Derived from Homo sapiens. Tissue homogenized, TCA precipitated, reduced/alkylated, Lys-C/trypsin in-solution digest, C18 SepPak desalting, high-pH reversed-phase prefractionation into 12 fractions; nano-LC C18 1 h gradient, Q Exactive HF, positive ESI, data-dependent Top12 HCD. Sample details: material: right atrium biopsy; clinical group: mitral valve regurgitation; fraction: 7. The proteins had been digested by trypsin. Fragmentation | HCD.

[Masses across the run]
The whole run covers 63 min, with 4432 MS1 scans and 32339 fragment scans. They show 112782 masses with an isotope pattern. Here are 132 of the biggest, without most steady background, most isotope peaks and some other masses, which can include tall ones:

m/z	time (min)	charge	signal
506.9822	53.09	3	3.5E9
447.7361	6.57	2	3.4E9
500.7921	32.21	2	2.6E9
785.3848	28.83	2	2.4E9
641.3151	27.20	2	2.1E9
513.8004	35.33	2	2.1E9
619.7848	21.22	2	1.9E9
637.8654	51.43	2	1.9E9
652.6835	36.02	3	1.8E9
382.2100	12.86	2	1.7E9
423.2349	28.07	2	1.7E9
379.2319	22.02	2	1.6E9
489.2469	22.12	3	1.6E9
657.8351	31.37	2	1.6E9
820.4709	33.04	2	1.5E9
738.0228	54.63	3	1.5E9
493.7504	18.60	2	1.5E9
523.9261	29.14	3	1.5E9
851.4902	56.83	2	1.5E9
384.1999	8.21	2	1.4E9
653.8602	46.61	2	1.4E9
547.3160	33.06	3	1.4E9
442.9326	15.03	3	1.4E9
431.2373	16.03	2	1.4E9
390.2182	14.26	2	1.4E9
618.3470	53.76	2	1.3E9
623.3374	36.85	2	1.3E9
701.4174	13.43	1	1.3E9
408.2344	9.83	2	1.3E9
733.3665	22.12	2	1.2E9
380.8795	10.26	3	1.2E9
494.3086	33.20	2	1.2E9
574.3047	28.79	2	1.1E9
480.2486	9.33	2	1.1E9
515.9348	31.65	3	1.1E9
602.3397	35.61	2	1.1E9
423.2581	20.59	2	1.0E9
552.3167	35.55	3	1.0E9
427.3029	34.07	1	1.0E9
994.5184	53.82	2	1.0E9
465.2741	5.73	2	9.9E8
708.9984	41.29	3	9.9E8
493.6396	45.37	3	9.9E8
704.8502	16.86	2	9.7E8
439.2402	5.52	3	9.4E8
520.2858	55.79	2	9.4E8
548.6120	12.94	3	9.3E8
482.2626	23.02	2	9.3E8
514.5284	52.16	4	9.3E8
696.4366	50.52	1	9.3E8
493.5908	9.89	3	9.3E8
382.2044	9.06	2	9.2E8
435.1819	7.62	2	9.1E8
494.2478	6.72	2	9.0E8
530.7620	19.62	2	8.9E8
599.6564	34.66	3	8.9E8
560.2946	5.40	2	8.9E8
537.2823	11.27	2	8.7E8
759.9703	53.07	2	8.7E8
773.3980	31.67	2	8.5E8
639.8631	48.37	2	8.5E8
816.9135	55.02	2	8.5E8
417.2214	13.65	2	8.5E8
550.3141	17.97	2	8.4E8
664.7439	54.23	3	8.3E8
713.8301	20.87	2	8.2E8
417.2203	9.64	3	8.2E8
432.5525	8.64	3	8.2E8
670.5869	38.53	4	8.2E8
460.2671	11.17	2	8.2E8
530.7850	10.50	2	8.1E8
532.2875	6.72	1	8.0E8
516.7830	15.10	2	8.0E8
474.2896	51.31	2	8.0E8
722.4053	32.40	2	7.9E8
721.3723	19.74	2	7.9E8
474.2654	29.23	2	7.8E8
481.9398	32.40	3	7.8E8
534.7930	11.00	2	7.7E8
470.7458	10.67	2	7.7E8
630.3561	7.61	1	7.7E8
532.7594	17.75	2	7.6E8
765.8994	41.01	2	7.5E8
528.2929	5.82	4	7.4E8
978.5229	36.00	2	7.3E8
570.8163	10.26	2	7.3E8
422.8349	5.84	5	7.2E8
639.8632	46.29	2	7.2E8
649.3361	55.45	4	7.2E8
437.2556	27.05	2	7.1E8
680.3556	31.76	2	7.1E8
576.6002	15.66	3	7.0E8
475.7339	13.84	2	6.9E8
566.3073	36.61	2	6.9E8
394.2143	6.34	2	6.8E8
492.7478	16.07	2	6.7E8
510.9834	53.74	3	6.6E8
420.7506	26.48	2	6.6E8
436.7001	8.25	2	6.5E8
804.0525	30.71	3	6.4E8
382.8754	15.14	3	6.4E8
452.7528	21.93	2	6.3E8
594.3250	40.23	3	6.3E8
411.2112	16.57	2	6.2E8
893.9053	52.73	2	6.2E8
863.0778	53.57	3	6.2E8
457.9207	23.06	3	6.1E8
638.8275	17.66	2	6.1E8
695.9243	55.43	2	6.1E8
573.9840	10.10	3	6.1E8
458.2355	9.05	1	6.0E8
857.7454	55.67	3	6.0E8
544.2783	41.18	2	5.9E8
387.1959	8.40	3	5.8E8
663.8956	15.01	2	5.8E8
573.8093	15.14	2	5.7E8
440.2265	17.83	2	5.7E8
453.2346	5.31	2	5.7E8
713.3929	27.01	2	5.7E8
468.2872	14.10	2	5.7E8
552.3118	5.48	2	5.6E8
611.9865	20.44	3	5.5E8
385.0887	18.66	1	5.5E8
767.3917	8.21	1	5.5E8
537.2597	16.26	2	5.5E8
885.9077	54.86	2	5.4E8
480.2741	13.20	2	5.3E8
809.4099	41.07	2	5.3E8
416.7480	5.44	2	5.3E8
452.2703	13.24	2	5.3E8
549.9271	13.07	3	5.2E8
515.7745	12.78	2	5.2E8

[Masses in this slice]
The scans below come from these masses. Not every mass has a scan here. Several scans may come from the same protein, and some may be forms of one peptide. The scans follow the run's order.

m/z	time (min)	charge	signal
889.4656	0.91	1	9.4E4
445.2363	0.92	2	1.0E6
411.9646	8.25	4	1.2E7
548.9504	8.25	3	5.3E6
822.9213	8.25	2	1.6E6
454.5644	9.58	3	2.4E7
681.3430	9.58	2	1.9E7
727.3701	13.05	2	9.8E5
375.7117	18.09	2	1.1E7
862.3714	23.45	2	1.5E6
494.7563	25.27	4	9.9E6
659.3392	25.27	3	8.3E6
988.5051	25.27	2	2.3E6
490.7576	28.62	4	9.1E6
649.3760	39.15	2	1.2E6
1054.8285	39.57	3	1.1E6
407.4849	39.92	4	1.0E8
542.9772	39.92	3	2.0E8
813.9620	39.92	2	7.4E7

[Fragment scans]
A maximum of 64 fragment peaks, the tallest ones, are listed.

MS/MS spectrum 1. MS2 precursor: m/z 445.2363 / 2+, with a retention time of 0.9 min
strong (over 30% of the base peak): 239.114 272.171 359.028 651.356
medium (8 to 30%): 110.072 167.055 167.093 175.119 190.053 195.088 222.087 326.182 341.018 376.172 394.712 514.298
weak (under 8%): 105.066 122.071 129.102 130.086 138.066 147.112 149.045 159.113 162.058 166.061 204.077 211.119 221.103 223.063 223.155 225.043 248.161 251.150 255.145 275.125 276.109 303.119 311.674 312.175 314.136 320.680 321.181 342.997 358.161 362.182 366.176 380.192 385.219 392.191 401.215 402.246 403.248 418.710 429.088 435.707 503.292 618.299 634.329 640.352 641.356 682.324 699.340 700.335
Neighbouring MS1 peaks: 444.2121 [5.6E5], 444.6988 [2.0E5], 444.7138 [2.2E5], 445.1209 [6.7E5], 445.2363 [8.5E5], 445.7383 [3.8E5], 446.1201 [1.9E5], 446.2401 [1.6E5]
Leading candidate: THHIEPR [0.99]
Annotated peaks: immonium H = 110.072; y1 = 175.119; a2 = 211.119; b2-H2O = 221.103; int HI-CO = 223.155; b2 = 239.114; int HI = 251.150; y2-NH3 = 255.145; y2 = 272.171; int HH = 275.125; y5++ = 326.182; b3-H2O = 358.161; int HIE-H2O = 362.182; b3 = 376.172; int HIE = 380.192; y6++ = 394.712; y3 = 401.215; y4 = 514.298; b5 = 618.299; y5-NH3 = 634.329; y5 = 651.356

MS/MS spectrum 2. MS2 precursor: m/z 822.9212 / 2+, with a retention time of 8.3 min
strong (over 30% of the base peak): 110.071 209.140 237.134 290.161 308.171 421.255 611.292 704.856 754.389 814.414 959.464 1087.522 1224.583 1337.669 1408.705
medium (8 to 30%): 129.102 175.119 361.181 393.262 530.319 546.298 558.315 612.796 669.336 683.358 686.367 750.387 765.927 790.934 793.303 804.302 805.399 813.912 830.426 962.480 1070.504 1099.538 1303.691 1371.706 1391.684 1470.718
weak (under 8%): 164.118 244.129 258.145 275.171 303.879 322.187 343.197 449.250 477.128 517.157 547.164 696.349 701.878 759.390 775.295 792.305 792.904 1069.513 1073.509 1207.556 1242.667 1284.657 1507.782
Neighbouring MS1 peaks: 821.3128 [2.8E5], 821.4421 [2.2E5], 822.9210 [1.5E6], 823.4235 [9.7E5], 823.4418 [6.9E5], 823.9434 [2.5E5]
Leading candidate: HVALHQEFHGKGER [0.99]
Annotated peaks: immonium H = 110.071; y1 = 175.119; a2 = 209.140; b2 = 237.134; b3-H2O = 290.161; b3 = 308.171; int ALH = 322.187; y3 = 361.181; a4 = 393.262; b4 = 421.255; a5 = 530.319; y5 = 546.298; b5 = 558.315; y10++ = 612.796; y11++ = 669.336; y6 = 683.358; b6 = 686.367; y12-NH3++ = 696.349; y12++ = 704.856; y13++ = 754.389; p-H2O++ = 813.912; p-NH3++ = 814.414; y7 = 830.426; y8 = 959.464; b8 = 962.480; y9-H2O = 1069.513; y9-NH3 = 1070.504; y9 = 1087.522; b9 = 1099.538; y10-NH3 = 1207.556; y10 = 1224.583; b11 = 1284.657; y11 = 1337.669; y12-NH3 = 1391.684; y12 = 1408.705; b13 = 1470.718; y13 = 1507.782

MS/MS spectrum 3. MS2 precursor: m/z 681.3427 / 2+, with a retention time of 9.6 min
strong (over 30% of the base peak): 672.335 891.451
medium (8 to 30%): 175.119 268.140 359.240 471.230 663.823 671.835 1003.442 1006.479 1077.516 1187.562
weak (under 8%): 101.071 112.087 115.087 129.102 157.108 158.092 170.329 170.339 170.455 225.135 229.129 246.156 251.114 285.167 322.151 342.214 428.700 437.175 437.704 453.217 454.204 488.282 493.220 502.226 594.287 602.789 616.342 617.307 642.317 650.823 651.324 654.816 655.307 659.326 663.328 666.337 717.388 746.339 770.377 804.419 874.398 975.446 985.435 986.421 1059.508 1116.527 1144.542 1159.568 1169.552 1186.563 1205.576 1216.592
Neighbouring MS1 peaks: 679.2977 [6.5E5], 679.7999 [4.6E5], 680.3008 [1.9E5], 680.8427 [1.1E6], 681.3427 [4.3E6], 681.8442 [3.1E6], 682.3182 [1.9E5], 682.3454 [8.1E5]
Leading candidate: QRADSSTQELAR [0.99]
Annotated peaks: a1 = 101.071; immonium R-NH3 = 112.087; y1-H2O = 157.108; y1-NH3 = 158.092; y1 = 175.119; y2-NH3 = 229.129; y2 = 246.156; b2-NH3 = 268.140; b2 = 285.167; y3-NH3 = 342.214; y3 = 359.240; b8-H2O++ = 428.700; b8++ = 437.704; b4-H2O = 453.217; b4-NH3 = 454.204; b4 = 471.230; y4 = 488.282; b9-H2O++ = 493.220; b9++ = 502.226; b11++ = 594.287; y5 = 616.342; y11++ = 617.307; p-H2O++ = 672.335; y6 = 717.388; b7 = 746.339; y7 = 804.419; b8 = 874.398; y8 = 891.451; a9 = 975.446; b9-H2O = 985.435; b9-NH3 = 986.421; b9 = 1003.442; y9 = 1006.479; y10-H2O = 1059.508; y10 = 1077.516; b10 = 1116.527; a11 = 1159.568; b11-H2O = 1169.552; b11 = 1187.562; y11-NH3 = 1216.592

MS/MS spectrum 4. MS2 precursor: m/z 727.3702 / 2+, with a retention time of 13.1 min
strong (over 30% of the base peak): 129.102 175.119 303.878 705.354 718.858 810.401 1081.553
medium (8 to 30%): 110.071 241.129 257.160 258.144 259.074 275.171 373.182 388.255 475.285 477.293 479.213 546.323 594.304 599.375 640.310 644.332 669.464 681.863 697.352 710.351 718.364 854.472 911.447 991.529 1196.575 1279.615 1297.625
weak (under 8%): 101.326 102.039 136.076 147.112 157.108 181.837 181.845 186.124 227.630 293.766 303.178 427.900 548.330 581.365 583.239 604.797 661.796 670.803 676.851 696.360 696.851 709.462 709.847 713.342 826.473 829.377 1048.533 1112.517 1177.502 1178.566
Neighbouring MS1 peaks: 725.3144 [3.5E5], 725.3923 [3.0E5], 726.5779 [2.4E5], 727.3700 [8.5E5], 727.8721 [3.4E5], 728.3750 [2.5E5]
Leading candidate: TRDGLTPLHC[Carbamidomethyl]GAR [0.99]
Annotated peaks: immonium H = 110.071; y1-H2O = 157.108; y1 = 175.119; b2-NH3 = 241.129; y3 = 303.178; b3 = 373.182; y5-NH3 = 583.239; b11++ = 604.797; b12++ = 640.310; b6 = 644.332; y12++ = 676.851; y6 = 713.342; p-H2O++ = 718.364; p-NH3++ = 718.858; y7 = 810.401; a8 = 826.473; b8 = 854.472; y8 = 911.447; b9 = 991.529; y10 = 1081.553; y11-H2O = 1178.566; y11 = 1196.575; b12 = 1279.615

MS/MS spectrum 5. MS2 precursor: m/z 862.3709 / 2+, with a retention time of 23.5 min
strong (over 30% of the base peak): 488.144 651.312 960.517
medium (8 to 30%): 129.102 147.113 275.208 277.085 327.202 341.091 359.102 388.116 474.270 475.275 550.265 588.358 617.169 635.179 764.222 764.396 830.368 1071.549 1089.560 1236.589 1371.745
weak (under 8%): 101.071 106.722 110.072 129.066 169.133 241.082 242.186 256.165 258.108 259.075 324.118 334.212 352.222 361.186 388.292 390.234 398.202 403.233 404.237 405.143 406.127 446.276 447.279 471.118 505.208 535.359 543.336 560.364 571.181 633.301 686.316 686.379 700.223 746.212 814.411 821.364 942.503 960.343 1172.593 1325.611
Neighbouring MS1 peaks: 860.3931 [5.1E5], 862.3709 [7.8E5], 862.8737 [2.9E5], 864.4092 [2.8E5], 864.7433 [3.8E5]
Leading candidate: C[Pyro-carbamidomethyl]SQEM[Oxidation]EPVITC[Carbamidomethyl]DKK [0.70] / other [0.30]
Annotated peaks: immonium Q = 101.071; y1-H2O = 129.102; y1 = 147.113; int QE = 258.108; int EM[Oxidation]-H2O = 259.075; y2 = 275.208; int EM[Oxidation] = 277.085; b3-H2O = 341.091; b3 = 359.102; int EM[Oxidation]E-H2O = 388.116; y3 = 390.234; int QEM[Oxidation] = 405.143; int EM[Oxidation]E = 406.127; b4-NH3 = 471.118; b4 = 488.144; int TC[Carbamidomethyl]DK = 505.208; y4 = 550.265; b5-CH4SO = 571.181; b5-H2O = 617.169; y5-H2O = 633.301; b5 = 635.179; y5 = 651.312; int PVITC[Carbamidomethyl]D = 686.316; b6-CH4SO = 700.223; b6-H2O = 746.212; b6 = 764.222; y6 = 764.396; p-CH4SO++ = 830.368; y8-H2O = 942.503; b8 = 960.343; y8 = 960.517; y9-H2O = 1071.549; y9 = 1089.560; y10-CH4SO = 1172.593; y10 = 1236.589

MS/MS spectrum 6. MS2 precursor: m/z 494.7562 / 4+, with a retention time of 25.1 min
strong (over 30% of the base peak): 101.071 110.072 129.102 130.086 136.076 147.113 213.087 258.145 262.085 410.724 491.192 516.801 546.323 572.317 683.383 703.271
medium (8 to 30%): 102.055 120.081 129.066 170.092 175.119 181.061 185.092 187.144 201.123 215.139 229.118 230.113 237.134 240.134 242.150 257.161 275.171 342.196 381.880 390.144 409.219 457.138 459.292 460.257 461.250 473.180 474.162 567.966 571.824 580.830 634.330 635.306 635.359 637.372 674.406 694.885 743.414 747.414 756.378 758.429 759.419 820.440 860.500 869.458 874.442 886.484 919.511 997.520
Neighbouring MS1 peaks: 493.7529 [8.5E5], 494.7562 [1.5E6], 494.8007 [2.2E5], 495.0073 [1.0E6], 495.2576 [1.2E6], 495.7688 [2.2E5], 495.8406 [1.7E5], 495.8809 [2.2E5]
Leading candidate: NM[Oxidation]QTPDIQLVHHSAIQK [0.99]
Annotated peaks: immonium Q = 101.071; immonium H = 110.072; y1-H2O = 129.102; y1-NH3 = 130.086; y1 = 147.113; int PD-CO = 185.092; int DI-CO = 201.123; int PD = 213.087; int DI = 229.118; int QT = 230.113; int VH = 237.134; int IQ = 242.150; y2-H2O = 257.161; y2-NH3 = 258.145; b2 = 262.085; y2 = 275.171; y6++ = 342.196; b3 = 390.144; int HSAI = 409.219; y7++ = 410.724; y4 = 459.292; y8++ = 460.257; b4-H2O = 473.180; b4-NH3 = 474.162; b4 = 491.192; y9++ = 516.801; y5 = 546.323; y10-H2O++ = 571.824; y15+++ = 572.317; y10++ = 580.830; y11++ = 637.372; y6 = 683.383; y12++ = 694.885; b6 = 703.271; y13++ = 743.414; y7 = 820.440; y8 = 919.511

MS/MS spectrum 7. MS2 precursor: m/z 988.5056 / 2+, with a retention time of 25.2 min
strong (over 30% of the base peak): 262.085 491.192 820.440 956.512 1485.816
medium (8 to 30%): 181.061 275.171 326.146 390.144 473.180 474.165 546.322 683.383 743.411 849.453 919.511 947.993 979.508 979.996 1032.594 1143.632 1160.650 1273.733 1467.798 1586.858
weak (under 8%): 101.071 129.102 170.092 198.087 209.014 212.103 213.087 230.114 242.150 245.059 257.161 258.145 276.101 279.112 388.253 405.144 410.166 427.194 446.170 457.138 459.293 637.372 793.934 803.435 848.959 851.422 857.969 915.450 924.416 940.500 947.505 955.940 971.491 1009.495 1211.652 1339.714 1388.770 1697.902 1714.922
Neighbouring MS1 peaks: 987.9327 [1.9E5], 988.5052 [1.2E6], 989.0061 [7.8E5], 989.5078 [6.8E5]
Same neutral mass as scan 6, in a different charge state and at about the same time. The peaks in common include scan 6's y2, y4, y5, y6, y7, y8, y11++ and y13++.
Leading candidate: NM[Oxidation]QTPDIQLVHHSAIQK [0.99]
Annotated peaks: immonium Q = 101.071; y1-H2O = 129.102; b2-CH4SO = 198.087; int QT-H2O = 212.103; int PD = 213.087; int QT = 230.114; int IQ = 242.150; b2-NH3 = 245.059; y2-H2O = 257.161; y2-NH3 = 258.145; b2 = 262.085; y2 = 275.171; int M[Oxidation]Q = 276.101; b3-CH4SO = 326.146; y3 = 388.253; b3 = 390.144; b4-CH4SO = 427.194; y4 = 459.293; b4-H2O = 473.180; b4-NH3 = 474.165; b4 = 491.192; y5 = 546.322; y11++ = 637.372; y6 = 683.383; y13++ = 743.411; y14++ = 793.934; y7 = 820.440; y15-H2O++ = 848.959; y15-NH3++ = 849.453; b15++ = 851.422; y15++ = 857.969; b16++ = 915.450; y8 = 919.511; p-NH3++ = 979.996; y9 = 1032.594; y10-NH3 = 1143.632; y10 = 1160.650; y11 = 1273.733; y12 = 1388.770; y13-H2O = 1467.798; y13 = 1485.816; y14 = 1586.858; y15-NH3 = 1697.902; y15 = 1714.922

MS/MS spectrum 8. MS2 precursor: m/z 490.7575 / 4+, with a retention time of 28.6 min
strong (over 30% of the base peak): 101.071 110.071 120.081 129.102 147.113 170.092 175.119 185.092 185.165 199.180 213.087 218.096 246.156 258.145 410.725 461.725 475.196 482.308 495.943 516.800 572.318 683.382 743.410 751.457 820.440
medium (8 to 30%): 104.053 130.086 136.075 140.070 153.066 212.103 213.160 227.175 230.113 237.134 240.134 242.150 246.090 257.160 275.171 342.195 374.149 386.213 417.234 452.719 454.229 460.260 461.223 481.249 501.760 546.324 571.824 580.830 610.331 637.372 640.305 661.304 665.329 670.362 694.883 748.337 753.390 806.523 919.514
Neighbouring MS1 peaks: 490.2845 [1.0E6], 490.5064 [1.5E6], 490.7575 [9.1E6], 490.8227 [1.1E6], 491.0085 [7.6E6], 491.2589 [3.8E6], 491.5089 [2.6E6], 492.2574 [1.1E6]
Relative to scan 6, this peptide measures about 15.99 Da lighter. Shared peaks include scan 6's y8, y8++, y9++, y10++, y11++, y12++, y13++ and y15+++. Shifted by that mass: that scan's b2 to 246.090, b3 to 374.149, b4 to 475.196.
Leading candidate: NMQTPDIQLVHHSAIQK [0.99]
Annotated peaks: immonium Q = 101.071; immonium M = 104.053; immonium H = 110.071; y1-H2O = 129.102; y1-NH3 = 130.086; y1 = 147.113; int PD-CO = 185.092; int LV-CO = 185.165; int QT-H2O = 212.103; int PD = 213.087; int LV = 213.160; a2 = 218.096; int QT = 230.113; int VH = 237.134; int IQ = 242.150; b2 = 246.090; y2-H2O = 257.160; y2-NH3 = 258.145; y2 = 275.171; y6++ = 342.195; b3 = 374.149; y7++ = 410.725; int PDIQ = 454.229; y8++ = 460.260; int VHHS = 461.223; b4 = 475.196; y13+++ = 495.943; y9++ = 516.800; y5 = 546.324; y10-H2O++ = 571.824; y15+++ = 572.318; y10++ = 580.830; y11++ = 637.372; y6 = 683.382; y12++ = 694.883; y13++ = 743.410; y7 = 820.440; y8 = 919.514

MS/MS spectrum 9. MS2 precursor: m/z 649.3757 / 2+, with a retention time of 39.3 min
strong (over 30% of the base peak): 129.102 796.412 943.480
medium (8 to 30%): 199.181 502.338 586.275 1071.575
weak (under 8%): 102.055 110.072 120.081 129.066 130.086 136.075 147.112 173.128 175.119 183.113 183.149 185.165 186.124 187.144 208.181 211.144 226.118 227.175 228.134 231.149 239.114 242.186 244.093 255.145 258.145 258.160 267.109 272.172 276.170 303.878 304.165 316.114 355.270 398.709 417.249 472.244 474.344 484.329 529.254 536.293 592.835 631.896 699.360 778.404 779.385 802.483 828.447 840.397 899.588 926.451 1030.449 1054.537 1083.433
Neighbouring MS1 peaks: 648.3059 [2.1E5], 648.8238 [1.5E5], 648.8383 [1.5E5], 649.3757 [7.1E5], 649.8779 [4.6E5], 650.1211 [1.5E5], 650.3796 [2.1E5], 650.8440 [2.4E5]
Leading candidate: LLKFPLGPC[Carbamidomethyl]PR [0.99]
Annotated peaks: immonium F = 120.081; y1 = 175.119; int PL-CO = 183.149; a2 = 199.181; int PL = 211.144; b2 = 227.175; int LK = 242.186; y2-NH3 = 255.145; y2 = 272.172; int KF = 276.170; b3 = 355.270; y7++ = 398.709; y8++ = 472.244; a4 = 474.344; b4-H2O = 484.329; b4 = 502.338; y4 = 529.254; y9++ = 536.293; y5 = 586.275; y10++ = 592.835; y6 = 699.360; y7-NH3 = 779.385; y7 = 796.412; y8-NH3 = 926.451; y8 = 943.480; y9 = 1071.575

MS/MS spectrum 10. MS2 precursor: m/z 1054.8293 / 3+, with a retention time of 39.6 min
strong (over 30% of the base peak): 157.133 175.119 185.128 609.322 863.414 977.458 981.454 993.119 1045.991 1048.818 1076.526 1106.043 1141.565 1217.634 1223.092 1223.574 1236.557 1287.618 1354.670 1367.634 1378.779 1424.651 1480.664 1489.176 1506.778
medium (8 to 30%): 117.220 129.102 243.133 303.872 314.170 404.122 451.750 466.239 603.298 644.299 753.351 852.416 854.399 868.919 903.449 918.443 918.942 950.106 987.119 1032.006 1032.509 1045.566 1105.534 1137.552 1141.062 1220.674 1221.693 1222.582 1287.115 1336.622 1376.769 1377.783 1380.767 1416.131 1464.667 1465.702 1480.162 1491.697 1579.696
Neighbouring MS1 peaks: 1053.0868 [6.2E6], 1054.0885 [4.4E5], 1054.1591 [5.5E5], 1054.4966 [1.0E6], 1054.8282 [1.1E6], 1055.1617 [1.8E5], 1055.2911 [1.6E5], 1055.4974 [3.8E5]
Leading candidate: AIENC[Carbamidomethyl]EYAFNLKKDEVC[Carbamidomethyl]VNPYHYQR as its M+2 isotope [0.85] / AIENC[Carbamidomethyl]EYAFN[Deamidated]LKKDEVC[Carbamidomethyl]VNPYHYQR as its M+1 isotope [0.10]
Annotated peaks, assuming the first: a2 = 157.133; y1 = 175.119; b2 = 185.128; b3 = 314.170; int ENC[Carbamidomethyl] = 404.122; y3 = 466.239; y4 = 603.298; y13++ = 854.399; y6 = 863.414; y14++ = 918.443; y14++ 13C = 918.942; y7 = 977.458; y16++ = 1032.006; y16++ 13C = 1032.509; y8 = 1076.526; y17++ = 1105.534; y17++ 13C = 1106.043; y18++ = 1141.062; y18++ 13C = 1141.565; y19++ = 1222.582; y19++ 13C = 1223.092; y9 = 1236.557; y20++ = 1287.115; y20++ 13C = 1287.618; y11 = 1464.667; y23-NH3++ = 1480.162; y23-NH3++ 13C = 1480.664; y12 = 1579.696

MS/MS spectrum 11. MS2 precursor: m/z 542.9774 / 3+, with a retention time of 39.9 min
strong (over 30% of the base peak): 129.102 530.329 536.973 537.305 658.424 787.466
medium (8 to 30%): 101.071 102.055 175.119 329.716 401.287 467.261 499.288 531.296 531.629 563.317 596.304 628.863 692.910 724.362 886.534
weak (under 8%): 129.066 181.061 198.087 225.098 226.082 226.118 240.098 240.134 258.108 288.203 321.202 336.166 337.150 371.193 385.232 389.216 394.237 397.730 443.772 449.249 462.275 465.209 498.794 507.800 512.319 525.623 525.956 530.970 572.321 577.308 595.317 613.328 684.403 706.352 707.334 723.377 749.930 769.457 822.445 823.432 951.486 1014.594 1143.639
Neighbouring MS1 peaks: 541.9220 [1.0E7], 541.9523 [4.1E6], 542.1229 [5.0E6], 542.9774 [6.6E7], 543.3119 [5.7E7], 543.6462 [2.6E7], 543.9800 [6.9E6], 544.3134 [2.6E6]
Leading candidate: QNKLEQVEKELLR [0.99]
Annotated peaks: a1 = 101.071; immonium E = 102.055; y1 = 175.119; b2-H2O = 225.098; b2-NH3 = 226.082; int EQ-H2O = 240.098; int EQ = 258.108; y2 = 288.203; y5-NH3++ = 321.202; y5++ = 329.716; b6++ = 371.193; y6-H2O++ = 385.232; y6++ = 394.237; y3 = 401.287; y7++ = 443.772; y11+++ = 462.275; b4-NH3 = 467.261; y8-H2O++ = 498.794; y8-NH3++ = 499.288; y8++ = 507.800; y4-H2O = 512.319; y4 = 530.329; p-H2O+++ = 536.973; p-NH3+++ = 537.305; y9-H2O++ = 563.317; y9++ = 572.321; b5-H2O = 595.317; b5-NH3 = 596.304; b5 = 613.328; y10++ = 628.863; y5 = 658.424; y11-NH3++ = 684.403; y11++ = 692.910; b6-H2O = 723.377; b6-NH3 = 724.362; y12++ = 749.930; y6-H2O = 769.457; y6 = 787.466; b7-H2O = 822.445; b7-NH3 = 823.432; y7 = 886.534; b8-H2O = 951.486; y8 = 1014.594; y9 = 1143.639

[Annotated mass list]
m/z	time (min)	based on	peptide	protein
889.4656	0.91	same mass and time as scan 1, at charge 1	THHIEPR	EHHADH
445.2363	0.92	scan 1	THHIEPR	EHHADH
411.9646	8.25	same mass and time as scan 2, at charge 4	HVALHQEFHGKGER	FMC1
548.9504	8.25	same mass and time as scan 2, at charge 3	HVALHQEFHGKGER	FMC1
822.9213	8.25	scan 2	HVALHQEFHGKGER	FMC1
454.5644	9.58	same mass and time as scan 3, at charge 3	QRADSSTQELAR	SYNPO2L
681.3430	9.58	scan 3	QRADSSTQELAR	SYNPO2L
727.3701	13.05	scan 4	TRDGLTPLHC[Carbamidomethyl]GAR	ANK3
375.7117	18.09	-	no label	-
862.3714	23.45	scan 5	C[Pyro-carbamidomethyl]SQEM[Oxidation]EPVITC[Carbamidomethyl]DKK (uncertain)	SGCE, if the peptide is right
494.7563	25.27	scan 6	NM[Oxidation]QTPDIQLVHHSAIQK	SGCE
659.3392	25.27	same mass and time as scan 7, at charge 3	NM[Oxidation]QTPDIQLVHHSAIQK	SGCE
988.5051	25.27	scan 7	NM[Oxidation]QTPDIQLVHHSAIQK	SGCE
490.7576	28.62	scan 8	NMQTPDIQLVHHSAIQK	SGCE
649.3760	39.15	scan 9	LLKFPLGPC[Carbamidomethyl]PR	ACP2
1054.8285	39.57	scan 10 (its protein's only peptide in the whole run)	AIENC[Carbamidomethyl]EYAFNLKKDEVC[Carbamidomethyl]VNPYHYQR as its M+2 isotope	SMAD2 (rests on one peptide)
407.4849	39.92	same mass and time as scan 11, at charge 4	QNKLEQVEKELLR	ATP5PO
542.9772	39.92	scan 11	QNKLEQVEKELLR	ATP5PO
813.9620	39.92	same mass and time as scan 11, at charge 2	QNKLEQVEKELLR	ATP5PO